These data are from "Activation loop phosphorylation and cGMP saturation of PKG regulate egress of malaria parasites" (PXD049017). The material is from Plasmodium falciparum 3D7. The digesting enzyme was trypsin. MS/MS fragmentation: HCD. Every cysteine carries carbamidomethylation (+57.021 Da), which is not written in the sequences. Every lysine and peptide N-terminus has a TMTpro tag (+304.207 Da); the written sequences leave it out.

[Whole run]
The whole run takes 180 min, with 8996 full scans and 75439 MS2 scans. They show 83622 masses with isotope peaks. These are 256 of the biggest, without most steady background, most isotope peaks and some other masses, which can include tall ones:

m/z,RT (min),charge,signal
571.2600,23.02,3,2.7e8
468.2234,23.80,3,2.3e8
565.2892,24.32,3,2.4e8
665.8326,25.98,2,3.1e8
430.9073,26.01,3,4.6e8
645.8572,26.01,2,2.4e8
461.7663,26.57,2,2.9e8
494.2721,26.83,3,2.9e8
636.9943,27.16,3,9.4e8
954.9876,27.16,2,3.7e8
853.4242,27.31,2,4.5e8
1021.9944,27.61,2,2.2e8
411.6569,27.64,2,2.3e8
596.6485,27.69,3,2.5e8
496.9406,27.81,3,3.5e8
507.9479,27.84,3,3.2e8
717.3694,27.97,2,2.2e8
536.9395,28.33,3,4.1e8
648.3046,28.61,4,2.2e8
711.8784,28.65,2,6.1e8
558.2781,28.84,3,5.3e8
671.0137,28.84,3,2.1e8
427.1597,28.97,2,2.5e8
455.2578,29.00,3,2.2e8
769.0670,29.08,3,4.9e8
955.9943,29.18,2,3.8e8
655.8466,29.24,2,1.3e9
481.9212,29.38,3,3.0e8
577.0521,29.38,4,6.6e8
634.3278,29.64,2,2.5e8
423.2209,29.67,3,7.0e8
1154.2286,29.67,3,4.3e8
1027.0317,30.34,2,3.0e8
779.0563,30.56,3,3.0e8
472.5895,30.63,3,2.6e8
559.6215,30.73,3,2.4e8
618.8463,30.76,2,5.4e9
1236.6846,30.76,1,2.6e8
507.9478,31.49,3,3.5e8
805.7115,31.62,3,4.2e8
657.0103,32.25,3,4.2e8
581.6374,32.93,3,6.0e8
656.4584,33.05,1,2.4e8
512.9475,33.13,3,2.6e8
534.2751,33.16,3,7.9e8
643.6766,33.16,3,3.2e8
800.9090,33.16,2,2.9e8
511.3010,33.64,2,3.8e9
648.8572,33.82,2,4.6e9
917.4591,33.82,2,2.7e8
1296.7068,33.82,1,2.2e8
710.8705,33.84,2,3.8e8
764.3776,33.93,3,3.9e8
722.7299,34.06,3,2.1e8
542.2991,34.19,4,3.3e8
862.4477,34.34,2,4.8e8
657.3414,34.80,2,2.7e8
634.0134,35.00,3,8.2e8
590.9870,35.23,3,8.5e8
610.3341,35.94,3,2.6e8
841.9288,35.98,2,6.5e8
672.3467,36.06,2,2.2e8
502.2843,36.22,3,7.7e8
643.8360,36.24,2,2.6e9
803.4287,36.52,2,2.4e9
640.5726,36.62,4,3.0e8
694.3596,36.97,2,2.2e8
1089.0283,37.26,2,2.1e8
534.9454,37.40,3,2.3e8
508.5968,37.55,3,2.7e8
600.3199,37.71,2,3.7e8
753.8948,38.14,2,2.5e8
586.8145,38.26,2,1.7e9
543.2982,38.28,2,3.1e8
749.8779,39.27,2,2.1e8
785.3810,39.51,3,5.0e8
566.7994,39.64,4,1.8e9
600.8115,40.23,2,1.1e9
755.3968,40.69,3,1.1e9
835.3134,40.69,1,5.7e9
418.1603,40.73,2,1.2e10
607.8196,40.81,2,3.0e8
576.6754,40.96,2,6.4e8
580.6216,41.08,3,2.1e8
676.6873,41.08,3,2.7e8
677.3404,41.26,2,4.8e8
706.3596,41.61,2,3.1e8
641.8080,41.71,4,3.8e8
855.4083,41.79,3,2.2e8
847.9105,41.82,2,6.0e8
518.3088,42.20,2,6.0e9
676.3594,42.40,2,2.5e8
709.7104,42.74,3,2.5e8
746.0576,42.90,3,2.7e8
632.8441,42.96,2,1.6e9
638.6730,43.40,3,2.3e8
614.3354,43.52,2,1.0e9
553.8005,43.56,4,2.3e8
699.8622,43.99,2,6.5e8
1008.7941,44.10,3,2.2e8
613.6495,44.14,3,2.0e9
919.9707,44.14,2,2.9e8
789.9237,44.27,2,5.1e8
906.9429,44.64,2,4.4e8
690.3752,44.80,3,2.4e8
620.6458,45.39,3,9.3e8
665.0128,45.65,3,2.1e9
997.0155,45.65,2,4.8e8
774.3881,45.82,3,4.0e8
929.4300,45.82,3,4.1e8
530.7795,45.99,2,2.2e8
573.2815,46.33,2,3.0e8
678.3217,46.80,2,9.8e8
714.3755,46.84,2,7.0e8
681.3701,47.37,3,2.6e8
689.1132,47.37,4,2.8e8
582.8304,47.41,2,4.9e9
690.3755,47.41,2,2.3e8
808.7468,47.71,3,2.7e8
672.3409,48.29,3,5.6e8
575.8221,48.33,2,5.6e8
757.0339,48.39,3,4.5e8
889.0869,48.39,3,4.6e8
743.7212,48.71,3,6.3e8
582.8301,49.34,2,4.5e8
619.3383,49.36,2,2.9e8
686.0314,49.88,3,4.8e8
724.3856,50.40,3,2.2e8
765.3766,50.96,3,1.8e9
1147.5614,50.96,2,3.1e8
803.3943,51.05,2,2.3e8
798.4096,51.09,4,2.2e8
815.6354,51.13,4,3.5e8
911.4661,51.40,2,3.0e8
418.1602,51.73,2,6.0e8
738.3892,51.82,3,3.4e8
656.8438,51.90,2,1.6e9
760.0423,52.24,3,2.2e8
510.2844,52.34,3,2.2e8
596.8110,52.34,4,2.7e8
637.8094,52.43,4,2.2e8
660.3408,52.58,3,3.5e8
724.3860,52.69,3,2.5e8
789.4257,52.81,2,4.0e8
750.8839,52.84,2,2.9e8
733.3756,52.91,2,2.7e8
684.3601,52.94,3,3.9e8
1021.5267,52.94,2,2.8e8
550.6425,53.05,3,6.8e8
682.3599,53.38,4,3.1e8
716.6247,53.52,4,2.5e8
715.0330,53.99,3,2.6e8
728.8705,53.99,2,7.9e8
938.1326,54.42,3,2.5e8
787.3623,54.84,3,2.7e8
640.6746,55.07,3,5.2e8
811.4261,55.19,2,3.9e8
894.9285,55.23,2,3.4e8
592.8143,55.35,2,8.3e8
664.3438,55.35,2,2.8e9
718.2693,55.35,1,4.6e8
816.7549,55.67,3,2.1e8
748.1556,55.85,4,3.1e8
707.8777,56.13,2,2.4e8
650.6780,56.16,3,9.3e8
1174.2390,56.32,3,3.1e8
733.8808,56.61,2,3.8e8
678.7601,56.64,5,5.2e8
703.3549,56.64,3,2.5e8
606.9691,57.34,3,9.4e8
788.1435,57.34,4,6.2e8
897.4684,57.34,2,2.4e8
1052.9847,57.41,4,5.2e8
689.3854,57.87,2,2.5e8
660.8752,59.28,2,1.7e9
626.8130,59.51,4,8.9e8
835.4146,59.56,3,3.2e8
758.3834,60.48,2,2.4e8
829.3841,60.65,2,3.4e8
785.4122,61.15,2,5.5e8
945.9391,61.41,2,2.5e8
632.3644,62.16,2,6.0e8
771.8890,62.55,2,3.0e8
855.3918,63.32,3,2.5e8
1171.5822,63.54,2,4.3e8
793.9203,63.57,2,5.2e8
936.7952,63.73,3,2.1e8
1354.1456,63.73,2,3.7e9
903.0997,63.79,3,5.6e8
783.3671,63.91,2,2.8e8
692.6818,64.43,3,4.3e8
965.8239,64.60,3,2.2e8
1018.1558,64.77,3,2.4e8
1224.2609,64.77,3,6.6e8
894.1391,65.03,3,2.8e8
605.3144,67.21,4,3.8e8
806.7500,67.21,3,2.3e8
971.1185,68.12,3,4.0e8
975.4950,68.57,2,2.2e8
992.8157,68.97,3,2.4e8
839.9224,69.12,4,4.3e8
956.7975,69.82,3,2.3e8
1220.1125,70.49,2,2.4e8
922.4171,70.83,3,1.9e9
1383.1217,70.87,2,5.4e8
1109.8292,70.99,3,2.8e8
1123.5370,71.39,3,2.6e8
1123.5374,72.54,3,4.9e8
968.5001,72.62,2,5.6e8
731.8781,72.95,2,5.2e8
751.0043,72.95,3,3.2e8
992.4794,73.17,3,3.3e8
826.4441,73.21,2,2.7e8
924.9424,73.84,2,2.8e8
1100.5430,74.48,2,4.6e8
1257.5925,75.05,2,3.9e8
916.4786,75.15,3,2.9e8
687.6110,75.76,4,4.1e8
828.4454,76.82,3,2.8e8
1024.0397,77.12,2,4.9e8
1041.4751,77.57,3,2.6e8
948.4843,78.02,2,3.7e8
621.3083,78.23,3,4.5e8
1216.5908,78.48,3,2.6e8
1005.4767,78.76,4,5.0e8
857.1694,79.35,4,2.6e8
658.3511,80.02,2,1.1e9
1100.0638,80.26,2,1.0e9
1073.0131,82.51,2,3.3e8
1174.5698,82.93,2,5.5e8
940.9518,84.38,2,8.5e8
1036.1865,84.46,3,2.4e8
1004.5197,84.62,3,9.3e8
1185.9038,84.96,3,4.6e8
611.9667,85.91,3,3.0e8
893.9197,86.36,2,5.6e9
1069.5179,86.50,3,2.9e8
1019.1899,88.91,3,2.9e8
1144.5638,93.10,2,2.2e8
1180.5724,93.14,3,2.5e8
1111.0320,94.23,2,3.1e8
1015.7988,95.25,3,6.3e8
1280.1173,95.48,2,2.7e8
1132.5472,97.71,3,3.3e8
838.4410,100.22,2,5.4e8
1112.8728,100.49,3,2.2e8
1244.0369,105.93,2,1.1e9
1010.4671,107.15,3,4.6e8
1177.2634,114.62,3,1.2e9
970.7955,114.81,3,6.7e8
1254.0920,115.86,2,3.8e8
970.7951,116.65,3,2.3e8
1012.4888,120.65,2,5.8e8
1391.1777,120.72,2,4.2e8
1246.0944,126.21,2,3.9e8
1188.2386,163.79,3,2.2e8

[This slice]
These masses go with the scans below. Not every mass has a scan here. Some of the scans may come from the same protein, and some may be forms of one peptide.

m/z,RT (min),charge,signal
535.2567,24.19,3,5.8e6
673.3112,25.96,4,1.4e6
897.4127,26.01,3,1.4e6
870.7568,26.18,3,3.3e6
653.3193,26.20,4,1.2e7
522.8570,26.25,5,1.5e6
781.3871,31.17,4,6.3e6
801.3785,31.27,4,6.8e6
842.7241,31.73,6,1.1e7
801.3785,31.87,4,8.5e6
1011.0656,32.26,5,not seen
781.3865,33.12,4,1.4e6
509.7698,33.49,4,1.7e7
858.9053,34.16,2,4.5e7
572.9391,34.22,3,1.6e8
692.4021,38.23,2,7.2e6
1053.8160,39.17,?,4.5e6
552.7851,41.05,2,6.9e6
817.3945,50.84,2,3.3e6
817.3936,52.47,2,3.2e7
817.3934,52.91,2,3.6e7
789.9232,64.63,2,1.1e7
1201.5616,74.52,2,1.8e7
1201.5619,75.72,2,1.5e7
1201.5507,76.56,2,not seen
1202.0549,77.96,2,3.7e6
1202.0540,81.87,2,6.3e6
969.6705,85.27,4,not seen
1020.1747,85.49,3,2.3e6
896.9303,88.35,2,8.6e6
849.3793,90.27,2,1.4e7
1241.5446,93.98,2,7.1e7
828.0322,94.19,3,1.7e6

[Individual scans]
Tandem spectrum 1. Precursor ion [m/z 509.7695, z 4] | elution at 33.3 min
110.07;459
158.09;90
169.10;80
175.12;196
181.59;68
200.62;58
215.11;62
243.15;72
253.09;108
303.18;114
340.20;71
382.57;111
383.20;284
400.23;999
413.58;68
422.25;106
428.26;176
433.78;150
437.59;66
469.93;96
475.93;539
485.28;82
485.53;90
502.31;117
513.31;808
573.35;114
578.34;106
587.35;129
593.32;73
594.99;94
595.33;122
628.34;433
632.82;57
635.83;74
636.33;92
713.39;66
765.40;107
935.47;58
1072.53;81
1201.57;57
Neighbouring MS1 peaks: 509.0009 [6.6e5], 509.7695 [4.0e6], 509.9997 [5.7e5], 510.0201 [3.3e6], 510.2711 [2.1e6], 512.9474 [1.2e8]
Marked peaks:
- 110.07: immonium H
- 158.09: y1-NH3
- 169.10: int. PA
- 175.12: y1
- 200.62: y4 2+
- 215.11: y2-NH3
- 253.09: int. HD
- 303.18: y3
- 383.20: y7 2+
- 400.23: y4
- 433.78: b2 2+
- 485.28: precursor-H3PO4 4+
- 485.53: precursor-H3PO4 4+ 13C
- 502.31: b3 2+
- 513.31: y5
- 587.35: b5-H3PO4 2+
- 628.34: y6
- 636.33: b5 2+
- 713.39: b7-H3PO4 2+
- 765.40: y7
- 935.47: y9-H3PO4
- 1072.53: y10-H3PO4
- 1201.57: y11-H3PO4
Peptide candidates: {"KEHS(ph)THDLPAGR": "70%", "KEHST(ph)HDLPAGR": "30%"}
Source protein: Uncharacterized protein (PF3D7_0702500, Q8IC42)

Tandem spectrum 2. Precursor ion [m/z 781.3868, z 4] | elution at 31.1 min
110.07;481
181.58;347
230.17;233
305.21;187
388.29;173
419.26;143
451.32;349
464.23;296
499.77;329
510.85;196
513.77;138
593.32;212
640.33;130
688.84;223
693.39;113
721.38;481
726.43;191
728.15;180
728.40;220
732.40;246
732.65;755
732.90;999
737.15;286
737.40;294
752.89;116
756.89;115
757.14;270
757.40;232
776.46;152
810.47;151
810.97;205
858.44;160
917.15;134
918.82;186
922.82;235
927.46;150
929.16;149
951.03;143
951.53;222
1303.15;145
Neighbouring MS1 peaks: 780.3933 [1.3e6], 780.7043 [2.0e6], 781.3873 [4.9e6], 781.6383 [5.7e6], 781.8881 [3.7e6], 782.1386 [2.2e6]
Marked peaks:
- 110.07: immonium H
- 305.21: cleaved tag
- 419.26: b1
- 451.32: y1
- 464.23: b6-H3PO4 2+
- 510.85: y3 2+
- 513.77: b7-H3PO4 2+
- 593.32: b3
- 693.39: a4
- 721.38: b4
- 726.43: y7 2+
- 756.89: precursor-H3PO4 4+
- 757.14: precursor-H3PO4 4+ 13C
- 757.40: precursor-H3PO4 4+ 13C2
- 810.47: y9-H3PO4 2+
- 810.97: y9-H3PO4 2+ 13C
- 858.44: b5
- 927.46: b6-H3PO4
- 951.03: y12-H3PO4 2+
- 951.53: y12-H3PO4 2+ 13C
Peptide candidates: {"NSSQHS(ph)VGSHS(ph)VSSQEHKK": "55%", "NSSQHS(ph)VGS(ph)HSVSSQEHKK": "20%", "NSSQHS(ph)VGSHSVSS(ph)QEHKK": "10%", "NSSQHS(ph)VGSHSVS(ph)SQEHKK": "10%"}
Source protein: Uncharacterized protein (PF3D7_0702500, Q8IC42)

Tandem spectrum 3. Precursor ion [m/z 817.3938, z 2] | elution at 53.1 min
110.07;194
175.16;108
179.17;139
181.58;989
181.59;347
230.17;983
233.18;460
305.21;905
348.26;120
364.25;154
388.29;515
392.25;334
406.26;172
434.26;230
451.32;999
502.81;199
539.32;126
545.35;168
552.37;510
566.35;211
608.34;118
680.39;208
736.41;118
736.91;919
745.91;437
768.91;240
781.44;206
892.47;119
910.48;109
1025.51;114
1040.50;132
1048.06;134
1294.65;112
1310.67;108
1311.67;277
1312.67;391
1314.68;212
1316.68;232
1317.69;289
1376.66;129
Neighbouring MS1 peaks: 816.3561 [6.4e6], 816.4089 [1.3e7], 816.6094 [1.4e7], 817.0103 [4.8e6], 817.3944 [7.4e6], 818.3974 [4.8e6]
Marked peaks:
- 305.21: cleaved tag
- 364.25: a1
- 392.25: b1
- 451.32: y1
- 539.32: b2
- 566.35: y2
- 608.34: b3-H3PO4
- 680.39: y3
- 781.44: y4
Peptide candidates: {"SFS(ph)M(ox)TNDK": "98%"}
Source protein: Diacylglycerol kinase (PF3D7_1471400, Q8IKC5)

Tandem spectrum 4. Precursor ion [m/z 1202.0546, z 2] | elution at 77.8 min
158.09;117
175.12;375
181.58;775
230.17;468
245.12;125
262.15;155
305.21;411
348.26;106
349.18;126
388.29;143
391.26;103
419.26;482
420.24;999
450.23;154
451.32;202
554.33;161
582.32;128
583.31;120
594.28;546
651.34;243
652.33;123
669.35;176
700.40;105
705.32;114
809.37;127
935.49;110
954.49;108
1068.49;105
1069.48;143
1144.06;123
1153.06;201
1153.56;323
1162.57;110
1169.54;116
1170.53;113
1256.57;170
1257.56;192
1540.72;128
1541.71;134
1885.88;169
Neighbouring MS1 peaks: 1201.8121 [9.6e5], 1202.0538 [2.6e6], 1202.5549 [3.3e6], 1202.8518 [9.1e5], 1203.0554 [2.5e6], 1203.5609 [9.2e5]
Marked peaks:
- 158.09: y1-NH3
- 175.12: y1
- 245.12: y2-NH3
- 262.15: y2
- 305.21: cleaved tag
- 349.18: y3
- 420.24: b1
- 450.23: y4
- 583.31: b2
- 594.28: y6
- 652.33: b3-H3PO4
- 705.32: y7-NH3
- 809.37: y8
- 1068.49: y11
- 1153.06: precursor-H3PO4 2+
- 1153.56: precursor-H3PO4 2+ 13C
- 1169.54: y12
- 1256.57: y13
- 1540.72: y16
- 1541.71: y16 13C
- 1885.88: y19-H3PO4
Peptide candidates: {"N(deam)YS(ph)LGNLSTGTTSQGSTSSR": "50%", "NYS(ph)LGNLSTGTTSQGSTSSR picked at isotope +1": "35%"}
Source protein: Uncharacterized protein (PF3D7_0702500, Q8IC42)

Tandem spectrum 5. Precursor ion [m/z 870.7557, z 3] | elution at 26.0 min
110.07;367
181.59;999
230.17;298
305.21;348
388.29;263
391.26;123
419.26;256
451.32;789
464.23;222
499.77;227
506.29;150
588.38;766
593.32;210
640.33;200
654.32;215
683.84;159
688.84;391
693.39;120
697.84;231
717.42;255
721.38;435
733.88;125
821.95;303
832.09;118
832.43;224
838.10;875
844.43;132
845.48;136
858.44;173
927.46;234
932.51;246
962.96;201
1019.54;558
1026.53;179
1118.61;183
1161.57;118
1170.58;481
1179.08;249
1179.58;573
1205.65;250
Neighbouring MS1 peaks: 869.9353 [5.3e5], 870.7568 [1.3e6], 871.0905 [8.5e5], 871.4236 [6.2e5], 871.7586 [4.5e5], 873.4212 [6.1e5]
Marked peaks:
- 110.07: immonium H
- 305.21: cleaved tag
- 391.26: a1
- 419.26: b1
- 451.32: y1
- 464.23: b6-H3PO4 2+
- 506.29: b2
- 588.38: y2
- 593.32: b3
- 654.32: b10-H3PO4 2+
- 693.39: a4
- 697.84: b11-H3PO4 2+
- 717.42: y3
- 721.38: b4
- 838.10: precursor-H3PO4 3+
- 845.48: y4
- 858.44: b5
- 927.46: b6-H3PO4
- 932.51: y5
- 962.96: b16-H3PO4 2+
- 1019.54: y6
- 1026.53: b7-H3PO4
- 1118.61: y7
- 1170.58: b9-H3PO4
- 1205.65: y8
Peptide candidates: {"NSSQHS(ph)VGSHSVSSQEHK": "95%"}
Source protein: Uncharacterized protein (PF3D7_0702500, Q8IC42)

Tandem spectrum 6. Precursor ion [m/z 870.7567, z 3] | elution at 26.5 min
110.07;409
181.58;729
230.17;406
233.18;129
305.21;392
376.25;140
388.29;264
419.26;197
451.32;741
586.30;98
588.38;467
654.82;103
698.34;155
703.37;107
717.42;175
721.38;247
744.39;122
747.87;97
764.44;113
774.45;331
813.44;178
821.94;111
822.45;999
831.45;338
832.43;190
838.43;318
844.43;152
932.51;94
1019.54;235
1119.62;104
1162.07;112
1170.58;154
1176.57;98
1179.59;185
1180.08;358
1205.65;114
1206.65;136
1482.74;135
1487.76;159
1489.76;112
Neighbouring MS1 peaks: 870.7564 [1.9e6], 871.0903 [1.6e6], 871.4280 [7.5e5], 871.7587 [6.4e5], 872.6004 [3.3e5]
The same precursor as scan 5 and at about the same time. Recurring here: scan 5's b1, b4, y1, y2, y3, y5, y6 and y8.
Marked peaks:
- 110.07: immonium H
- 305.21: cleaved tag
- 419.26: b1
- 451.32: y1
- 588.38: y2
- 703.37: b4-H2O
- 717.42: y3
- 721.38: b4
- 932.51: y5
- 1019.54: y6
- 1170.58: b9-H3PO4
- 1205.65: y8
- 1206.65: y8 13C
Peptide candidates: {"NSSQHS(ph)VGSHSVSSQEHK": "75%", "NSSQHSVGS(ph)HSVSSQEHK": "15%"}
Source protein: Uncharacterized protein (PF3D7_0702500, Q8IC42)

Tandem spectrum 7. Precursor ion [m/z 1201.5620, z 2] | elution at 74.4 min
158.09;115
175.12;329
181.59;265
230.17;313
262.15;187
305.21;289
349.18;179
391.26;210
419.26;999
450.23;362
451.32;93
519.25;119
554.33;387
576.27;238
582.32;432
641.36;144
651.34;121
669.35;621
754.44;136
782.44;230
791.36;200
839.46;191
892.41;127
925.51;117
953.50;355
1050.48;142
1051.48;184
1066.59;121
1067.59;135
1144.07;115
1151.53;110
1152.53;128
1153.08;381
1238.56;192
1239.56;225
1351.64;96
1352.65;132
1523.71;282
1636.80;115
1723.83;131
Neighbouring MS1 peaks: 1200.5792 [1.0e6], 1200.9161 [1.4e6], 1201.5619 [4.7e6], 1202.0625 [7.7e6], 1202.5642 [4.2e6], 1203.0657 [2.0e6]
Marked peaks:
- 158.09: y1-NH3
- 175.12: y1
- 262.15: y2
- 305.21: cleaved tag
- 349.18: y3
- 391.26: a1
- 419.26: b1
- 450.23: y4
- 519.25: y5-H3PO4
- 554.33: a2
- 576.27: y6-H3PO4
- 582.32: b2
- 641.36: a3
- 651.34: b3-H2O
- 669.35: b3
- 754.44: a4
- 782.44: b4
- 791.36: y8-H3PO4
- 839.46: b5
- 892.41: y9-H3PO4
- 925.51: a6
- 953.50: b6
- 1050.48: y11-H3PO4
- 1051.48: y11-H3PO4 13C
- 1066.59: b7
- 1067.59: b7 13C
- 1151.53: y12-H3PO4
- 1152.53: y12-H3PO4 13C
- 1238.56: y13-H3PO4
- 1239.56: y13-H3PO4 13C
- 1351.64: y14-H3PO4
- 1352.65: y14-H3PO4 13C
Peptide candidates: {"NYSLGNLSTGTTSQGS(ph)TSSR": "85%", "NYSLGNLSTGTTSQGST(ph)SSR": "10%"}
Source protein: Uncharacterized protein (PF3D7_0702500, Q8IC42)

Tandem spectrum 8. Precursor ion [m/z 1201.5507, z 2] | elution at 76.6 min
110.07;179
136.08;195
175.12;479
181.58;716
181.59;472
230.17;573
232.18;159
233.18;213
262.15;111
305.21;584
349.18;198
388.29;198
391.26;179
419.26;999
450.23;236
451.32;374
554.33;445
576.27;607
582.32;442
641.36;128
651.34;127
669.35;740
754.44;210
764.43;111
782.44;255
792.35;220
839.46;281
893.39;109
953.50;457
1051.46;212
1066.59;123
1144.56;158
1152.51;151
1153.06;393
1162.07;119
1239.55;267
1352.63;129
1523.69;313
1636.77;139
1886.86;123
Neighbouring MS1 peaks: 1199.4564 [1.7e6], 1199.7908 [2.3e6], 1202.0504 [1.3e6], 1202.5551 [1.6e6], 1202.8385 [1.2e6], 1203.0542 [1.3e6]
Marked peaks:
- 136.08: immonium Y
- 175.12: y1
- 262.15: y2
- 305.21: cleaved tag
- 349.18: y3
- 391.26: a1
- 419.26: b1
- 450.23: y4
- 554.33: a2
- 576.27: y6-H3PO4
- 582.32: b2
- 641.36: a3
- 651.34: b3-H2O
- 669.35: b3
- 754.44: a4
- 764.43: b4-H2O
- 782.44: b4
- 839.46: b5
- 953.50: b6
- 1066.59: b7
Peptide candidates: {"NYSLGNLSTGTTSQGS(ph)TSSR": "45%", "NYSLGNLS(ph)TGTTSQGSTSSR": "30%", "NYSLGNLST(ph)GTTSQGSTSSR": "5%"}
Source protein: Uncharacterized protein (PF3D7_0702500, Q8IC42), if the peptide is right

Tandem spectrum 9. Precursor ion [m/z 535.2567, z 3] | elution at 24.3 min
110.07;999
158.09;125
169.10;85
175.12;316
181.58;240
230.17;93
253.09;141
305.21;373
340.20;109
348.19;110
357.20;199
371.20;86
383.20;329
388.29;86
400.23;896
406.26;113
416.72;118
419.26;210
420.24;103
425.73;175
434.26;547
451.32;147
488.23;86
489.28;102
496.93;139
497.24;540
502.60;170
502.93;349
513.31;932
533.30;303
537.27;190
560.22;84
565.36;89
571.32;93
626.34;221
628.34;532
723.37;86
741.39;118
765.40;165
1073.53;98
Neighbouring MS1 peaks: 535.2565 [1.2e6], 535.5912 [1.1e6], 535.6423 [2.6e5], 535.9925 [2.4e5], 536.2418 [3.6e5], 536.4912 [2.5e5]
Marked peaks:
- 110.07: immonium H
- 158.09: y1-NH3
- 169.10: int. PA
- 175.12: y1
- 253.09: int. HD
- 305.21: cleaved tag
- 371.20: b4-H3PO4 2+
- 383.20: y7 2+
- 400.23: y4
- 406.26: a1
- 434.26: b1
- 497.24: b6-H3PO4 2+
- 502.60: precursor-H3PO4 3+
- 513.31: y5
- 571.32: b2
- 628.34: y6
- 741.39: b4-H3PO4
- 765.40: y7
Peptide candidates: {"EHS(ph)THDLPAGR": "80%", "EHST(ph)HDLPAGR": "15%"}
Source protein: Uncharacterized protein (PF3D7_0702500, Q8IC42)

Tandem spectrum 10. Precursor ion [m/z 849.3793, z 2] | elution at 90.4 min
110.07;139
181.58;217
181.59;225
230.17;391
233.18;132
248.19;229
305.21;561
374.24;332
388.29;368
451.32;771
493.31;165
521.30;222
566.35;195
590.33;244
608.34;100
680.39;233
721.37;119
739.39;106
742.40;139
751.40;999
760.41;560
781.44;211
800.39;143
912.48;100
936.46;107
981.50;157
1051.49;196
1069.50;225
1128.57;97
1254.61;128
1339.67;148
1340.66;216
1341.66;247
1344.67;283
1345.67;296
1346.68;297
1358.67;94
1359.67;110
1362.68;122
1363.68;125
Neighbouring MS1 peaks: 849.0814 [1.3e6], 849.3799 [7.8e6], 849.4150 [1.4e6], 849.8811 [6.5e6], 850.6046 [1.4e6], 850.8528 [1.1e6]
Compared with scan 3, the neutral mass is about 63.97 Da heavier. Recurring here: scan 3's y1, y2, y3 and y4.
Marked peaks:
- 305.21: cleaved tag
- 451.32: y1
- 521.30: b2-H3PO4
- 566.35: y2
- 680.39: y3
- 781.44: y4
- 800.39: precursor-H3PO4 2+
- 912.48: y5
- 981.50: y6-H3PO4
- 1128.57: y7-H3PO4
Peptide candidates: {"S(ph)FS(ph)MTNDK": "75%", "S(ph)FSMT(ph)NDK": "25%"}
Source protein: Diacylglycerol kinase (PF3D7_1471400, Q8IKC5)

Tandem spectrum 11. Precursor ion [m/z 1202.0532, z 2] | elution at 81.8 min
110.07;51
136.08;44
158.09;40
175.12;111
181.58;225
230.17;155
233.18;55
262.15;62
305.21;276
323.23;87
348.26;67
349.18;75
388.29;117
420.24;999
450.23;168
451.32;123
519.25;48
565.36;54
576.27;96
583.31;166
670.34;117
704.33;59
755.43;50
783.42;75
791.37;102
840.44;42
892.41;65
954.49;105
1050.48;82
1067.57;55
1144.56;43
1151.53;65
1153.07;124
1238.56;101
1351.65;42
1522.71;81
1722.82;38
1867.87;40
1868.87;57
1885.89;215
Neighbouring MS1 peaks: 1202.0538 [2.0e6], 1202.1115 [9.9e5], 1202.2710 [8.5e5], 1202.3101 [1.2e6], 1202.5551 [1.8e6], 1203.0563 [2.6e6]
Marked peaks:
- 136.08: immonium Y
- 158.09: y1-NH3
- 175.12: y1
- 262.15: y2
- 305.21: cleaved tag
- 349.18: y3
- 450.23: y4
- 519.25: y5-H3PO4
- 576.27: y6-H3PO4
- 704.33: y7-H3PO4
- 791.37: y8-H3PO4
- 892.41: y9-H3PO4
- 1050.48: y11-H3PO4
- 1151.53: y12-H3PO4
- 1238.56: y13-H3PO4
- 1351.65: y14-H3PO4
- 1522.71: y16-H3PO4
- 1722.82: y18-H3PO4
- 1885.89: y19-H3PO4
Peptide candidates: {"NYSLGNLSTGTTSQGS(ph)TSSR picked at isotope +1": "85%"}
Source protein: Uncharacterized protein (PF3D7_0702500, Q8IC42)

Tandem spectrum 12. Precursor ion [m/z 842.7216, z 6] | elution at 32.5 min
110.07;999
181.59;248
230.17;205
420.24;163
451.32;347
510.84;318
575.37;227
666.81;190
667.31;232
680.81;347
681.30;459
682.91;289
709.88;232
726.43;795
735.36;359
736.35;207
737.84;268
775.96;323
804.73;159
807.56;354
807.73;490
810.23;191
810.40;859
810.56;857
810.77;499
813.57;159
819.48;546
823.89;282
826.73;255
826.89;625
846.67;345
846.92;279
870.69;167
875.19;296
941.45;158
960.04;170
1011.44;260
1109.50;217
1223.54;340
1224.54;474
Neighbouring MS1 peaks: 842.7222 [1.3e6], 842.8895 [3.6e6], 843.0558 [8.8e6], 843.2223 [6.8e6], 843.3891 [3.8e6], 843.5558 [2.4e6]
Marked peaks: -
Peptide candidates: no reliable match

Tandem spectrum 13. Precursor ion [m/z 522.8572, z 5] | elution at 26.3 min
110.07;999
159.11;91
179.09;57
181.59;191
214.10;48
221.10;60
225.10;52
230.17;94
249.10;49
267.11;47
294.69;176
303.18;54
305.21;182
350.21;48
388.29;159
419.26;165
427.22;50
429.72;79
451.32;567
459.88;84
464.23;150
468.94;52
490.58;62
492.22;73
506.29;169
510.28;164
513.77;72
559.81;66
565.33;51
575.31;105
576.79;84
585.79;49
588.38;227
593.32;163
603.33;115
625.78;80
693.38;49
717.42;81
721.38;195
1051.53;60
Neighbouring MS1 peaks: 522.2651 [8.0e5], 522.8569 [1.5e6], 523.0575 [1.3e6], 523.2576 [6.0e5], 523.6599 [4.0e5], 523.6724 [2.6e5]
Same neutral mass as scan 5, at another charge and at about the same time. Recurring here: scan 5's b1, b2, b3, b4, y1, y2 and y3.
Marked peaks:
- 110.07: immonium H
- 225.10: int. SH
- 249.10: int. EH-H2O
- 267.11: int. EH
- 294.69: y2 2+
- 305.21: cleaved tag
- 350.21: y3-H2O 2+
- 419.26: b1
- 429.72: b5 2+
- 451.32: y1
- 464.23: b6-H3PO4 2+
- 506.29: b2
- 510.28: y6 2+
- 513.77: b7-H3PO4 2+
- 559.81: y7 2+
- 565.33: a3
- 575.31: b3-H2O
- 585.79: b9-H3PO4 2+
- 588.38: y2
- 593.32: b3
- 603.33: y8 2+
- 625.78: b9-H2O 2+
- 693.38: a4
- 717.42: y3
- 721.38: b4
Peptide candidates: {"NSSQHS(ph)VGSHSVSSQEHK": "98%"}
Source protein: Uncharacterized protein (PF3D7_0702500, Q8IC42)

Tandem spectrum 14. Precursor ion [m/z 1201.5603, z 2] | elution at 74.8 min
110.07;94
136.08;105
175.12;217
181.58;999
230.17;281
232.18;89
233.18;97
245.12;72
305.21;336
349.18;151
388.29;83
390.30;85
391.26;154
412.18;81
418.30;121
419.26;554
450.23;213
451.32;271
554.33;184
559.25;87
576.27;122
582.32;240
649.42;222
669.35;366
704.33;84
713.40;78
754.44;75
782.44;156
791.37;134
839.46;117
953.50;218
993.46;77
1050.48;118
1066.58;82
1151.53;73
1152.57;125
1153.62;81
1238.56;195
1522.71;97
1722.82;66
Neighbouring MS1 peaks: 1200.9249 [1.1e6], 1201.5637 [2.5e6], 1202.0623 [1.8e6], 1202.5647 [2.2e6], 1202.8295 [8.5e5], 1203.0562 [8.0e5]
Same precursor as scan 7 and at about the same time. Shared peaks include scan 7's b3, b4, b5, b6, b7, y1, y3 and y4.
Marked peaks:
- 136.08: immonium Y
- 175.12: y1
- 245.12: y2-NH3
- 305.21: cleaved tag
- 349.18: y3
- 391.26: a1
- 419.26: b1
- 450.23: y4
- 554.33: a2
- 576.27: y6-H3PO4
- 582.32: b2
- 669.35: b3
- 704.33: y7-H3PO4
- 754.44: a4
- 782.44: b4
- 791.37: y8-H3PO4
- 839.46: b5
- 953.50: b6
- 993.46: y10-H3PO4
- 1050.48: y11-H3PO4
- 1066.58: b7
- 1151.53: y12-H3PO4
- 1152.57: precursor-H3PO4 2+
- 1153.62: b8
- 1238.56: y13-H3PO4
- 1522.71: y16-H3PO4
- 1722.82: y18-H3PO4
Peptide candidates: {"NYSLGNLSTGTTSQGS(ph)TSSR": "95%"}
Source protein: Uncharacterized protein (PF3D7_0702500, Q8IC42)

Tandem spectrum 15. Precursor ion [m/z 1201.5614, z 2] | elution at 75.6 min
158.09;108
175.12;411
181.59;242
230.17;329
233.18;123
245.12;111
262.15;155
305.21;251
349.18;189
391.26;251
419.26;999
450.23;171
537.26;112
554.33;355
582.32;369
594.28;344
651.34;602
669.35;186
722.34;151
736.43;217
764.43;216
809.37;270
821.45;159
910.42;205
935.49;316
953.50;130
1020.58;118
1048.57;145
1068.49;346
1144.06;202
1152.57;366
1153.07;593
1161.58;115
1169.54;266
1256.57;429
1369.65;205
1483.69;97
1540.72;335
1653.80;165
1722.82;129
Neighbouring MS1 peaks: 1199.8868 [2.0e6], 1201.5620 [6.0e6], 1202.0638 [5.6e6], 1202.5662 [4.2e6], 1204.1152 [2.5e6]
Same precursor as scan 7. A modification may sit on another residue here, which would move the fragments between the two sites. Recurring here: that scan's b1, b2, y1, y2, y3 and y4.
Marked peaks:
- 158.09: y1-NH3
- 175.12: y1
- 245.12: y2-NH3
- 262.15: y2
- 305.21: cleaved tag
- 349.18: y3
- 391.26: a1
- 419.26: b1
- 450.23: y4
- 537.26: y5
- 554.33: a2
- 582.32: b2
- 594.28: y6
- 651.34: b3-H3PO4
- 722.34: y7
- 764.43: b4-H3PO4
- 809.37: y8
- 821.45: b5-H3PO4
- 910.42: y9
- 935.49: b6-H3PO4
- 1048.57: b7-H3PO4
- 1068.49: y11
- 1152.57: precursor-H3PO4 2+
- 1153.07: precursor-H3PO4 2+ 13C
- 1169.54: y12
- 1256.57: y13
- 1369.65: y14
- 1483.69: y15
- 1540.72: y16
- 1653.80: y17
- 1722.82: y18-H3PO4
Peptide candidates: {"NYS(ph)LGNLSTGTTSQGSTSSR": "99%"}
Source protein: Uncharacterized protein (PF3D7_0702500, Q8IC42)

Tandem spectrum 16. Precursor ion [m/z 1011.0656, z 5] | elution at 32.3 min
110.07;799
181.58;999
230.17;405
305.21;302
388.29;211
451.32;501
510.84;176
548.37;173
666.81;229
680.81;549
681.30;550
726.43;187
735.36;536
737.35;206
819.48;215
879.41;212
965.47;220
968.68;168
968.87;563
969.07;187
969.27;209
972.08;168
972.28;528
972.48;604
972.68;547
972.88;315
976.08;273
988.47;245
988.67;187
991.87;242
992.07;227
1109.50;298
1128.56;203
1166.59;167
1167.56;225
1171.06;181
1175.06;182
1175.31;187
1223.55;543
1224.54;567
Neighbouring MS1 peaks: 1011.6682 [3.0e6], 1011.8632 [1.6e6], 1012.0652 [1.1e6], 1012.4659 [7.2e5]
Marked peaks: -
Peptide candidates: none found

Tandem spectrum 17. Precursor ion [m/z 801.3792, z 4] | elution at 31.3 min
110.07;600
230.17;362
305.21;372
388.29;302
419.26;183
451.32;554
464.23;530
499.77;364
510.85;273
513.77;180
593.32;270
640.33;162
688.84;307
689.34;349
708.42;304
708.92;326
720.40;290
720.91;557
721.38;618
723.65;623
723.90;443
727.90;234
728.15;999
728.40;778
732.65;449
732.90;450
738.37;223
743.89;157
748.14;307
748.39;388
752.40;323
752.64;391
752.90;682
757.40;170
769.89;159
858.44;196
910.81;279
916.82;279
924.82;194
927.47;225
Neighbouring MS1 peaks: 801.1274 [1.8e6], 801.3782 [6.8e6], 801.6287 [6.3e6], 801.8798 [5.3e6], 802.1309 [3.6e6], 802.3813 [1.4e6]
Marked peaks:
- 110.07: immonium H
- 305.21: cleaved tag
- 419.26: b1
- 451.32: y1
- 464.23: b6-H3PO4 2+
- 510.85: y3 2+
- 513.77: b7-H3PO4 2+
- 593.32: b3
- 721.38: b4
- 858.44: b5
- 927.47: b6-H3PO4
Peptide candidates: {"NSSQHS(ph)VGS(ph)HS(ph)VSSQEHKK": "20%", "NSSQHS(ph)VGSHS(ph)VS(ph)SQEHKK": "15%", "NSSQHS(ph)VGSHS(ph)VSS(ph)QEHKK": "15%", "NSSQHS(ph)VGSHSVS(ph)S(ph)QEHKK": "10%"}
Source protein: Uncharacterized protein (PF3D7_0702500, Q8IC42), if the peptide is right

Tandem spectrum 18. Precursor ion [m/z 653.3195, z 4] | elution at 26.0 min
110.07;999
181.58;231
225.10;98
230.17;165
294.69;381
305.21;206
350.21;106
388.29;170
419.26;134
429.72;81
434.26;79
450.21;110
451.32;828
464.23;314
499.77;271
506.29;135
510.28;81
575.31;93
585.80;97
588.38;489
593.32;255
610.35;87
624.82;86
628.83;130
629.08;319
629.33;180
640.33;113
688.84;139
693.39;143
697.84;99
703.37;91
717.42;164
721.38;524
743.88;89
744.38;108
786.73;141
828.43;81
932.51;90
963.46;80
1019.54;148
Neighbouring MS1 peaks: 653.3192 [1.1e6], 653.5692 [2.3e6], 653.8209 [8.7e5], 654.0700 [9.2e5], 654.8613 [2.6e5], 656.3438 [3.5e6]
Same neutral mass as scan 13, at another charge and at about the same time. The peaks in common include scan 13's b3, b4, b5 2+, y1, y2, y2 2+, y3 and y6 2+.
Marked peaks:
- 110.07: immonium H
- 225.10: int. SH
- 294.69: y2 2+
- 305.21: cleaved tag
- 350.21: y3-H2O 2+
- 419.26: b1
- 429.72: b5 2+
- 451.32: y1
- 464.23: b6-H3PO4 2+
- 506.29: b2
- 510.28: y6 2+
- 575.31: b3-H2O
- 585.80: b9-H3PO4 2+
- 588.38: y2
- 593.32: b3
- 628.83: precursor-H3PO4 4+
- 629.08: precursor-H3PO4 4+ 13C
- 629.33: precursor-H3PO4 4+ 13C2
- 693.39: a4
- 697.84: b11-H3PO4 2+
- 703.37: b4-H2O
- 717.42: y3
- 721.38: b4
- 743.88: y11 2+
- 744.38: y11 2+ 13C
- 932.51: y5
- 1019.54: y6
Peptide candidates: {"NSSQHS(ph)VGSHSVSSQEHK": "98%"}
Source protein: Uncharacterized protein (PF3D7_0702500, Q8IC42)

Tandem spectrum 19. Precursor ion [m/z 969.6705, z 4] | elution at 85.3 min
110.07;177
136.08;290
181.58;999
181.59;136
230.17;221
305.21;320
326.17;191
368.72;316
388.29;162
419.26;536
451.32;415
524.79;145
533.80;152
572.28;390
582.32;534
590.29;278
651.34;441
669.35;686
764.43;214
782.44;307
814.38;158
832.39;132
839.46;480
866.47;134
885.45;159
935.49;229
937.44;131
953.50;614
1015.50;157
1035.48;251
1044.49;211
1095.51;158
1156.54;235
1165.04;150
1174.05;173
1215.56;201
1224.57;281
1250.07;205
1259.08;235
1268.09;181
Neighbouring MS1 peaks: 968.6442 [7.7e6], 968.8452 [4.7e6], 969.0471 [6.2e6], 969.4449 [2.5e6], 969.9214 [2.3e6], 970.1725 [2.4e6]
Marked peaks:
- 110.07: immonium H
- 136.08: immonium Y
- 305.21: cleaved tag
- 419.26: b1
- 572.28: y6-H2O
- 582.32: b2
- 590.29: y6
- 651.34: b3-H2O
- 669.35: b3
- 764.43: b4-H2O
- 782.44: b4
- 814.38: y9-H2O
- 832.39: y9
- 839.46: b5
- 935.49: b6-H2O
- 953.50: b6
- 1215.56: b8-H2O
Peptide candidates: {"NYSLGNLS(ph)TGTTSQGSTSS(ph)RHYS(ph)LGGQPSSSGR": "10%", "NYSLGNLS(ph)TGTTSQGSTS(ph)SRHYS(ph)LGGQPSSSGR": "10%", "NYSLGNLSTGTTSQGSTS(ph)S(ph)RHYS(ph)LGGQPSSSGR": "5%"}
Source protein: Uncharacterized protein (PF3D7_0702500, Q8IC42), if the peptide is right

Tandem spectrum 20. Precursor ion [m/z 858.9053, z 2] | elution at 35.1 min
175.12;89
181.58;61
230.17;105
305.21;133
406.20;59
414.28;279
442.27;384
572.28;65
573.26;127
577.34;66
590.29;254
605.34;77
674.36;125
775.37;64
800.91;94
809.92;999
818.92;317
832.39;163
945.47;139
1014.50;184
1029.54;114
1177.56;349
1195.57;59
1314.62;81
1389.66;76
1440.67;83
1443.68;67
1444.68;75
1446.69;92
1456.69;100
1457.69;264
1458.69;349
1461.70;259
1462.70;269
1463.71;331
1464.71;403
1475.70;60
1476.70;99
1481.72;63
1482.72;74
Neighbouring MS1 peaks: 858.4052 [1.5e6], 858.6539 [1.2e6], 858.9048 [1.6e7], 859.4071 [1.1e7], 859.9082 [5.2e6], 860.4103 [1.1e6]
Marked peaks:
- 175.12: y1
- 305.21: cleaved tag
- 406.20: y4
- 414.28: a1
- 442.27: b1
- 572.28: y6-H2O
- 573.26: y6-NH3
- 577.34: a2
- 590.29: y6
- 605.34: b2
- 674.36: b3-H3PO4
- 775.37: y8
- 809.92: precursor-H3PO4 2+
- 832.39: y9
- 945.47: y10
- 1014.50: y11-H3PO4
- 1029.54: b7-H3PO4
- 1177.56: y12-H3PO4
Peptide candidates: {"HYS(ph)LGGQPSSSGR": "99%"}
Source protein: Uncharacterized protein (PF3D7_0702500, Q8IC42)

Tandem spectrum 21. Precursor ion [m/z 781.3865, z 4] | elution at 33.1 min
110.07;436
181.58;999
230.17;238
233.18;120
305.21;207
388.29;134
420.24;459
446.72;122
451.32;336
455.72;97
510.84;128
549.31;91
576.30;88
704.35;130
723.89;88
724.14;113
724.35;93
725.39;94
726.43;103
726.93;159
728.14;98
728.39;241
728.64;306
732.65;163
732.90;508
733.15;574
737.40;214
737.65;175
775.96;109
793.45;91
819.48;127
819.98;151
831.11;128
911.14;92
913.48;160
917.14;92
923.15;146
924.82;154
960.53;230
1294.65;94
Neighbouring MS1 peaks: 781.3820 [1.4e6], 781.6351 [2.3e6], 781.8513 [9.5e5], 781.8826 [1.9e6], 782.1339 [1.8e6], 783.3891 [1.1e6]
Marked peaks:
- 110.07: immonium H
- 305.21: cleaved tag
- 451.32: y1
- 510.84: y3 2+
- 576.30: b3-NH3
- 704.35: b4-NH3
- 726.43: y7 2+
- 726.93: y7 2+ 13C
- 775.96: y8 2+
- 819.48: y9 2+
- 819.98: y9 2+ 13C
Peptide candidates: {"NSSQHS(ph)VGS(ph)HSVSSQEHKK": "55%", "NSSQHS(ph)VGSHS(ph)VSSQEHKK": "10%"}
Source protein: Uncharacterized protein (PF3D7_0702500, Q8IC42), if the peptide is right

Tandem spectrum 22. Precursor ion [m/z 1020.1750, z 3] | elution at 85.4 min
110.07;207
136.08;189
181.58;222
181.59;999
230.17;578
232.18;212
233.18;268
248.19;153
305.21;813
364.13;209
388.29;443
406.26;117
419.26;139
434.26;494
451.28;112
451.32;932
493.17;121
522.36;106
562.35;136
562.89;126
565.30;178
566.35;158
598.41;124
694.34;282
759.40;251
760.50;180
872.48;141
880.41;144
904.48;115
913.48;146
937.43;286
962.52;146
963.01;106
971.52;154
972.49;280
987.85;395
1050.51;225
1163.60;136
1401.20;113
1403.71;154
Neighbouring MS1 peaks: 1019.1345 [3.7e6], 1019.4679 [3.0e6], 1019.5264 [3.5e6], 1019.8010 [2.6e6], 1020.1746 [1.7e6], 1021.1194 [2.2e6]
Marked peaks:
- 305.21: cleaved tag
- 406.26: a1
- 434.26: b1
- 451.32: y1
- 565.30: b2
- 566.35: y2
- 694.34: b3
- 880.41: b5
- 937.43: b6
- 1050.51: b7
- 1163.60: b8
Peptide candidates: {"EMEGEGILNGSS(ph)KVDEEDK": "50%", "EMEGEGILNGS(ph)SKVDEEDK": "50%"}
Source protein: Diacylglycerol kinase (PF3D7_1471400, Q8IKC5)

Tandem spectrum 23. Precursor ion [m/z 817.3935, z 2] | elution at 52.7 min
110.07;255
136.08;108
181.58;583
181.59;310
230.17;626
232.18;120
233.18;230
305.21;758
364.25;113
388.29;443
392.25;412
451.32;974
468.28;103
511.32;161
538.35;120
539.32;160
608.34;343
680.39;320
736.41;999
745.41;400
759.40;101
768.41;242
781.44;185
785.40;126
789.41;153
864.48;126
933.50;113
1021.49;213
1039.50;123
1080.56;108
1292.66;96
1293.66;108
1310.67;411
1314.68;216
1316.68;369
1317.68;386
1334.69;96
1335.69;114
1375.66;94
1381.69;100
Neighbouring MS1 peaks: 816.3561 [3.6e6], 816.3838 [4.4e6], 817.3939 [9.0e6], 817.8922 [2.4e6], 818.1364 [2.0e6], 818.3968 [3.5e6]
Same precursor as scan 3 and at about the same time. Shared peaks include scan 3's b1, b2, y1, y3 and y4.
Marked peaks:
- 305.21: cleaved tag
- 364.25: a1
- 392.25: b1
- 451.32: y1
- 511.32: a2
- 539.32: b2
- 608.34: b3-H3PO4
- 680.39: y3
- 768.41: precursor-H3PO4 2+
- 781.44: y4
- 864.48: y5-CH4SO
Peptide candidates: {"SFS(ph)M(ox)TNDK": "98%"}
Source protein: Diacylglycerol kinase (PF3D7_1471400, Q8IKC5)

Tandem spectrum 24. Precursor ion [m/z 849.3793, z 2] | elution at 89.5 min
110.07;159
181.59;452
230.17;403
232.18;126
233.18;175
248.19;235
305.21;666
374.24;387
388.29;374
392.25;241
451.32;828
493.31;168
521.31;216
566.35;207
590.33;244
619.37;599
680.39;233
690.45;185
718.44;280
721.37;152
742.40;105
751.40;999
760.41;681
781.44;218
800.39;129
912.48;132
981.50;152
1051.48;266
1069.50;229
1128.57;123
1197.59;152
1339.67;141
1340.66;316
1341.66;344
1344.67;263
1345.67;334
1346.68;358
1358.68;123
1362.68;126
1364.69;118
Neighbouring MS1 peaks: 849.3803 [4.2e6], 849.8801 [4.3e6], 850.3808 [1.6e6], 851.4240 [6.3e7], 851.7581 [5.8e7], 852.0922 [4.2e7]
Against scan 3, the neutral mass is about 63.97 Da heavier. The peaks in common include that scan's y1, y2, y3 and y4.
Marked peaks:
- 305.21: cleaved tag
- 451.32: y1
- 521.31: b2-H3PO4
- 566.35: y2
- 680.39: y3
- 781.44: y4
- 800.39: precursor-H3PO4 2+
- 912.48: y5
- 981.50: y6-H3PO4
- 1128.57: y7-H3PO4
Peptide candidates: {"S(ph)FS(ph)MTNDK": "99%"}
Source protein: Diacylglycerol kinase (PF3D7_1471400, Q8IKC5)

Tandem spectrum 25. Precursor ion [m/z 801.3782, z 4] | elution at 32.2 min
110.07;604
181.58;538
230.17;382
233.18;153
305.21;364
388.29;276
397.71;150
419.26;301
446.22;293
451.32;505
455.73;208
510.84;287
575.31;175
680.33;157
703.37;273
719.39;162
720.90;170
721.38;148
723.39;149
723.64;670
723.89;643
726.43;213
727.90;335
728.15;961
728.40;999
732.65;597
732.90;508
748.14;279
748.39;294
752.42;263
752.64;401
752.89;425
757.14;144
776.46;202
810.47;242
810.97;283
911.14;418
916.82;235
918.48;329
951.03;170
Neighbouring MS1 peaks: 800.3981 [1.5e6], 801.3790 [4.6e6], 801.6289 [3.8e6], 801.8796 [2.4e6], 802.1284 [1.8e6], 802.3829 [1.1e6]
Marked peaks:
- 110.07: immonium H
- 305.21: cleaved tag
- 419.26: b1
- 451.32: y1
- 510.84: y3 2+
- 575.31: b3-H3PO4
- 703.37: b4-H3PO4
- 726.43: y7 2+
- 810.47: y9-H3PO4 2+
- 810.97: y9-H3PO4 2+ 13C
- 951.03: y12-H3PO4 2+
Peptide candidates: {"NSS(ph)QHS(ph)VGSHS(ph)VSSQEHKK": "25%", "NSSQHS(ph)VGS(ph)HS(ph)VSSQEHKK": "20%", "NS(ph)SQHS(ph)VGSHS(ph)VSSQEHKK": "15%", "NSS(ph)QHS(ph)VGS(ph)HSVSSQEHKK": "5%"}
Source protein: Uncharacterized protein (PF3D7_0702500, Q8IC42), if the peptide is right

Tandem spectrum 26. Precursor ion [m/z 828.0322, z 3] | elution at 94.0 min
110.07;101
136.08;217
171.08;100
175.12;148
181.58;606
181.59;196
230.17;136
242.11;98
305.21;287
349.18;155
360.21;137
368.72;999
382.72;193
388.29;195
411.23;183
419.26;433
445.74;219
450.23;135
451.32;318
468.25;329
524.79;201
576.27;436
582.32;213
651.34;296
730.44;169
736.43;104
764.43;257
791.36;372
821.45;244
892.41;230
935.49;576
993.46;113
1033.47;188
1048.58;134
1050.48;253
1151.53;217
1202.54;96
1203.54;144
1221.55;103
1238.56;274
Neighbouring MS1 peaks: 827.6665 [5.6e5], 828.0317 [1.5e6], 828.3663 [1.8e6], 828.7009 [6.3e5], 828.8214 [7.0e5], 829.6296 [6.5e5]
Against scan 7, this peptide measures about 79.97 Da heavier. The peaks in common include scan 7's b1, b2, y1, y3 and y4. Shifted by that mass: scan 7's b6 to 1033.47.
Marked peaks:
- 136.08: immonium Y
- 175.12: y1
- 305.21: cleaved tag
- 349.18: y3
- 419.26: b1
- 450.23: y4
- 576.27: y6-H3PO4
- 582.32: b2
- 651.34: b3-H3PO4
- 764.43: b4-H3PO4
- 791.36: y8-H3PO4
- 821.45: b5-H3PO4
- 892.41: y9-H3PO4
- 935.49: b6-H3PO4
- 993.46: y10-H3PO4
- 1033.47: b6
- 1048.58: b7-H3PO4
- 1050.48: y11-H3PO4
- 1151.53: y12-H3PO4
- 1238.56: y13-H3PO4
Peptide candidates: {"NYS(ph)LGNLSTGTTSQGS(ph)TSSR": "95%"}
Source protein: Uncharacterized protein (PF3D7_0702500, Q8IC42)

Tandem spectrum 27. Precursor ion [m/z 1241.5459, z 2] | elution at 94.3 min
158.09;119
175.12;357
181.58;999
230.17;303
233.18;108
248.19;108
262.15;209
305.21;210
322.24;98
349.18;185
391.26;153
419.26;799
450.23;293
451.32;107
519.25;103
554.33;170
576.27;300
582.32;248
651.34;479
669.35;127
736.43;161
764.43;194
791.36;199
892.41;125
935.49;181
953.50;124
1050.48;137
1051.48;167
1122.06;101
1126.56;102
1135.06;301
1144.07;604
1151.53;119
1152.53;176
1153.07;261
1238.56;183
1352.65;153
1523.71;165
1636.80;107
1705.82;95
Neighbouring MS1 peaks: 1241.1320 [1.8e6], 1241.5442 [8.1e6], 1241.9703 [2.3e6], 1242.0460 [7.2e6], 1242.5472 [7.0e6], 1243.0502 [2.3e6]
Same neutral mass as scan 26, in a different charge state and at about the same time. Shared peaks include scan 26's b1, b2, y1, y3 and y4.
Marked peaks:
- 158.09: y1-NH3
- 175.12: y1
- 262.15: y2
- 305.21: cleaved tag
- 349.18: y3
- 391.26: a1
- 419.26: b1
- 450.23: y4
- 519.25: y5-H3PO4
- 554.33: a2
- 576.27: y6-H3PO4
- 582.32: b2
- 651.34: b3-H3PO4
- 764.43: b4-H3PO4
- 791.36: y8-H3PO4
- 892.41: y9-H3PO4
- 935.49: b6-H3PO4
- 1050.48: y11-H3PO4
- 1051.48: y11-H3PO4 13C
- 1151.53: y12-H3PO4
- 1238.56: y13-H3PO4
Peptide candidates: {"NYS(ph)LGNLSTGTTSQGS(ph)TSSR": "75%", "NYSLGNLS(ph)TGTTSQGS(ph)TSSR": "15%"}
Source protein: Uncharacterized protein (PF3D7_0702500, Q8IC42)

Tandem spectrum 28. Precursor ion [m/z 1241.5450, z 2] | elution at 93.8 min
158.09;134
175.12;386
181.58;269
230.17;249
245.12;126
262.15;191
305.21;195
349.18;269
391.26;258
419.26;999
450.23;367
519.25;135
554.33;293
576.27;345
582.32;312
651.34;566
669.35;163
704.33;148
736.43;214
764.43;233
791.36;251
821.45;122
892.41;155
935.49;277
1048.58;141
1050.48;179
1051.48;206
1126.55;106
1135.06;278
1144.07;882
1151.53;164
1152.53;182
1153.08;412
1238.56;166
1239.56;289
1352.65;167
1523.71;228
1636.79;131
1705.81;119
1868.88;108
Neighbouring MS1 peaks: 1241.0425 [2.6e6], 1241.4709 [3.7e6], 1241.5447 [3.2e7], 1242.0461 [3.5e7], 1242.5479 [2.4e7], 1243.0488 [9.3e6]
Same neutral mass as scan 26, in a different charge state and at about the same time. The peaks in common include that scan's b1, b2, y1, y3 and y4.
Marked peaks:
- 158.09: y1-NH3
- 175.12: y1
- 245.12: y2-NH3
- 262.15: y2
- 305.21: cleaved tag
- 349.18: y3
- 391.26: a1
- 419.26: b1
- 450.23: y4
- 519.25: y5-H3PO4
- 554.33: a2
- 576.27: y6-H3PO4
- 582.32: b2
- 651.34: b3-H3PO4
- 704.33: y7-H3PO4
- 764.43: b4-H3PO4
- 791.36: y8-H3PO4
- 821.45: b5-H3PO4
- 892.41: y9-H3PO4
- 935.49: b6-H3PO4
- 1048.58: b7-H3PO4
- 1050.48: y11-H3PO4
- 1051.48: y11-H3PO4 13C
- 1151.53: y12-H3PO4
- 1152.53: y12-H3PO4 13C
- 1238.56: y13-H3PO4
Peptide candidates: {"NYS(ph)LGNLSTGTTSQGS(ph)TSSR": "85%", "NYS(ph)LGNLSTGTTSQGST(ph)SSR": "10%"}
Source protein: Uncharacterized protein (PF3D7_0702500, Q8IC42)

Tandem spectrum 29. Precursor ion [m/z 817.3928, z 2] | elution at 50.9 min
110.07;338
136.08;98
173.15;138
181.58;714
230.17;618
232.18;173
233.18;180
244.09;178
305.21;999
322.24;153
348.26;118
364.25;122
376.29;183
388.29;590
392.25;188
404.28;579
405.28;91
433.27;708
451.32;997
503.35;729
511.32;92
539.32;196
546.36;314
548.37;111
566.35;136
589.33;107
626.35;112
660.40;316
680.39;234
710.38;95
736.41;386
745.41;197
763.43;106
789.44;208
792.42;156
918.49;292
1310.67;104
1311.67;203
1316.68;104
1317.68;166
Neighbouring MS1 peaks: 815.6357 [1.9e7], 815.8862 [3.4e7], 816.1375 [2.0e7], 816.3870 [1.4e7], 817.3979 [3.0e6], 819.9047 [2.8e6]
Same precursor as scan 23, but 2 min earlier. A modification may sit on another residue here, which would move the fragments between the two sites. The peaks in common include that scan's b1, b2, y1 and y3.
Marked peaks:
- 305.21: cleaved tag
- 364.25: a1
- 392.25: b1
- 451.32: y1
- 511.32: a2
- 539.32: b2
- 566.35: y2
- 626.35: b3
- 680.39: y3
- 763.43: y4-H3PO4
Peptide candidates: {"SFSM(ox)T(ph)NDK": "98%"}
Source protein: Diacylglycerol kinase (PF3D7_1471400, Q8IKC5)

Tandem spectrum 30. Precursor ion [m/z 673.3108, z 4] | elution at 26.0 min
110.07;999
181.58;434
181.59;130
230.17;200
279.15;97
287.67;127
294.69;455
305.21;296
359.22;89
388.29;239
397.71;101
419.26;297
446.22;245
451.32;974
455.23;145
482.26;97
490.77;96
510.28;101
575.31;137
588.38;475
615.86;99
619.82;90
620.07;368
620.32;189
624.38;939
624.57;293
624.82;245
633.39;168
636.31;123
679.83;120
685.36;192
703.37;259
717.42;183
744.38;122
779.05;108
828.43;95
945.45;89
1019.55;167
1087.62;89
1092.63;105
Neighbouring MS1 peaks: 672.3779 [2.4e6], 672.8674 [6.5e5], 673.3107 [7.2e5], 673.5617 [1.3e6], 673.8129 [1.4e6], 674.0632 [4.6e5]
Marked peaks:
- 110.07: immonium H
- 294.69: y2 2+
- 305.21: cleaved tag
- 359.22: y3 2+
- 419.26: b1
- 451.32: y1
- 510.28: y6 2+
- 575.31: b3-H3PO4
- 588.38: y2
- 703.37: b4-H3PO4
- 717.42: y3
- 945.45: y14 2+
- 1019.55: y6
Peptide candidates: {"NSS(ph)QHS(ph)VGSHSVSSQEHK": "15%", "NS(ph)SQHS(ph)VGSHSVSSQEHK": "15%", "NSS(ph)QHSVGSHS(ph)VSSQEHK": "15%", "NSS(ph)QHSVGS(ph)HSVSSQEHK": "15%"}
Source protein: Uncharacterized protein (PF3D7_0702500, Q8IC42), if the peptide is right

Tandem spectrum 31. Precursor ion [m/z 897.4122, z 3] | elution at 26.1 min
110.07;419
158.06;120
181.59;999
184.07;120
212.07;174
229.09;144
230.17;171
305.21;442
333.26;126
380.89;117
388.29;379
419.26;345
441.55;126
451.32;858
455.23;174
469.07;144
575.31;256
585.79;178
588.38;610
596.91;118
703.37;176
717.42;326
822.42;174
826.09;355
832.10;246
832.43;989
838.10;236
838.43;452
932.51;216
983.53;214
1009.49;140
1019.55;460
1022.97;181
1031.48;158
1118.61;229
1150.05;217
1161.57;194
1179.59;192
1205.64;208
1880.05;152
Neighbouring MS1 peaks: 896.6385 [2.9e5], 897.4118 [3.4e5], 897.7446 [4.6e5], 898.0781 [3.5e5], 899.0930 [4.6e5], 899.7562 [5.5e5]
Marked peaks:
- 110.07: immonium H
- 305.21: cleaved tag
- 419.26: b1
- 451.32: y1
- 575.31: b3-H3PO4
- 588.38: y2
- 703.37: b4-H3PO4
- 717.42: y3
- 932.51: y5
- 1019.55: y6
- 1118.61: y7
- 1205.64: y8
Peptide candidates: {"NSS(ph)QHS(ph)VGSHSVSSQEHK": "35%", "NSS(ph)QHSVGS(ph)HSVSSQEHK": "25%", "NS(ph)SQHS(ph)VGSHSVSSQEHK": "10%", "NSS(ph)QHSVGSHS(ph)VSSQEHK": "10%"}
Source protein: Uncharacterized protein (PF3D7_0702500, Q8IC42)

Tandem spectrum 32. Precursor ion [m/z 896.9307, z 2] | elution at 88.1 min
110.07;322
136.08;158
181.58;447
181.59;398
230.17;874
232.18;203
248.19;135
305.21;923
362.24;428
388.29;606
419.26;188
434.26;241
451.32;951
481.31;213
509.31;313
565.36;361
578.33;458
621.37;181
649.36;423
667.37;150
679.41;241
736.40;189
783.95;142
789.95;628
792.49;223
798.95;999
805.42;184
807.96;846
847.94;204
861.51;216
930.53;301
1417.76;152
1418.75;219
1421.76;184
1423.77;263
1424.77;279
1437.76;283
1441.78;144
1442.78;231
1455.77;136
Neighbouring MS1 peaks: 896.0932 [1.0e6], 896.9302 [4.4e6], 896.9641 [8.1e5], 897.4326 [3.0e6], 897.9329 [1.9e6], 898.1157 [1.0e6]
Marked peaks:
- 305.21: cleaved tag
- 362.24: b1
- 451.32: y1
- 481.31: a2
- 509.31: b2
- 565.36: y2
- 578.33: b3-H3PO4
- 649.36: b4-H3PO4
- 679.41: y3
- 736.40: b5-H3PO4
- 792.49: y4
- 847.94: precursor-H3PO4 2+
- 861.51: y5-H3PO4
Peptide candidates: {"GFS(ph)ASS(ph)LNNK": "55%", "GFSAS(ph)S(ph)LNNK": "45%"}
Source protein: Diacylglycerol kinase (PF3D7_1471400, Q8IKC5)

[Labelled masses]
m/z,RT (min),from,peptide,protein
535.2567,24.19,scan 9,EHS(ph)THDLPAGR (site uncertain),Uncharacterized protein (Q8IC42)
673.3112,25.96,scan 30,NSS(ph)QHS(ph)VGSHSVSSQEHK (only a guess),"Uncharacterized protein (Q8IC42), if the peptide is right"
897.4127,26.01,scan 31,NSS(ph)QHS(ph)VGSHSVSSQEHK (site uncertain),Uncharacterized protein (Q8IC42)
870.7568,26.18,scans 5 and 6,NSSQHS(ph)VGSHSVSSQEHK,Uncharacterized protein (Q8IC42)
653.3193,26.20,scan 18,NSSQHS(ph)VGSHSVSSQEHK,Uncharacterized protein (Q8IC42)
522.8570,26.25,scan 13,NSSQHS(ph)VGSHSVSSQEHK,Uncharacterized protein (Q8IC42)
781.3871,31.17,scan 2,NSSQHS(ph)VGSHS(ph)VSSQEHKK (site uncertain),Uncharacterized protein (Q8IC42)
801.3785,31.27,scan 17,NSSQHS(ph)VGS(ph)HS(ph)VSSQEHKK (only a guess),"Uncharacterized protein (Q8IC42), if the peptide is right"
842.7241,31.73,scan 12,unknown,-
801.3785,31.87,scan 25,NSS(ph)QHS(ph)VGSHS(ph)VSSQEHKK (only a guess),"Uncharacterized protein (Q8IC42), if the peptide is right"
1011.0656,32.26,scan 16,unknown,-
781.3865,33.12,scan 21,NSSQHS(ph)VGS(ph)HSVSSQEHKK (uncertain),"Uncharacterized protein (Q8IC42), if the peptide is right"
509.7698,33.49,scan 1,KEHS(ph)THDLPAGR (site uncertain),Uncharacterized protein (Q8IC42)
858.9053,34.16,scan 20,HYS(ph)LGGQPSSSGR,Uncharacterized protein (Q8IC42)
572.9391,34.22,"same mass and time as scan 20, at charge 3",HYS(ph)LGGQPSSSGR,Uncharacterized protein (Q8IC42)
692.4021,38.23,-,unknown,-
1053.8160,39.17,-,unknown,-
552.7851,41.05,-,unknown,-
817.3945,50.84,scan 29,SFSM(ox)T(ph)NDK,Diacylglycerol kinase (Q8IKC5)
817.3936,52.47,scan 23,SFS(ph)M(ox)TNDK,Diacylglycerol kinase (Q8IKC5)
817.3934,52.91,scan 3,SFS(ph)M(ox)TNDK,Diacylglycerol kinase (Q8IKC5)
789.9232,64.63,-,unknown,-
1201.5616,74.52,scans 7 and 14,NYSLGNLSTGTTSQGS(ph)TSSR,Uncharacterized protein (Q8IC42)
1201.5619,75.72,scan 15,NYS(ph)LGNLSTGTTSQGSTSSR,Uncharacterized protein (Q8IC42)
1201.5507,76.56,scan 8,NYSLGNLSTGTTSQGS(ph)TSSR (only a guess),"Uncharacterized protein (Q8IC42), if the peptide is right"
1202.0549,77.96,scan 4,N(deam)YS(ph)LGNLSTGTTSQGSTSSR (uncertain),Uncharacterized protein (Q8IC42)
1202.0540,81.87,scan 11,NYSLGNLSTGTTSQGS(ph)TSSR picked at isotope +1,Uncharacterized protein (Q8IC42)
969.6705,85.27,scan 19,NYSLGNLS(ph)TGTTSQGSTSS(ph)RHYS(ph)LGGQPSSSGR (only a guess),"Uncharacterized protein (Q8IC42), if the peptide is right"
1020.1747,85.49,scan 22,EMEGEGILNGSS(ph)KVDEEDK (site uncertain),Diacylglycerol kinase (Q8IKC5)
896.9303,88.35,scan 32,GFS(ph)ASS(ph)LNNK (site uncertain),Diacylglycerol kinase (Q8IKC5)
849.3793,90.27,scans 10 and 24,S(ph)FS(ph)MTNDK,Diacylglycerol kinase (Q8IKC5)
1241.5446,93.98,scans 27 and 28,NYS(ph)LGNLSTGTTSQGS(ph)TSSR (site uncertain),Uncharacterized protein (Q8IC42)
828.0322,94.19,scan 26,NYS(ph)LGNLSTGTTSQGS(ph)TSSR,Uncharacterized protein (Q8IC42)

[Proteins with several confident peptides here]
- Scans 1, 2, 4, 5, 6, 7, 9, 11, 13, 14, 15, 18, 20, 26, 27, 28 and 31: 6 peptides of Uncharacterized protein (PF3D7_0702500, Q8IC42). These scans cover residues 159-221 of its 253 residues. Scans 8, 17, 19, 21, 25 and 30 may belong here too.
- Scans 3, 10, 22, 23, 24, 29 and 32: 3 peptides of Diacylglycerol kinase (PF3D7_1471400, Q8IKC5). These scans cover residues 71-88 and 97-115 of its 499 residues.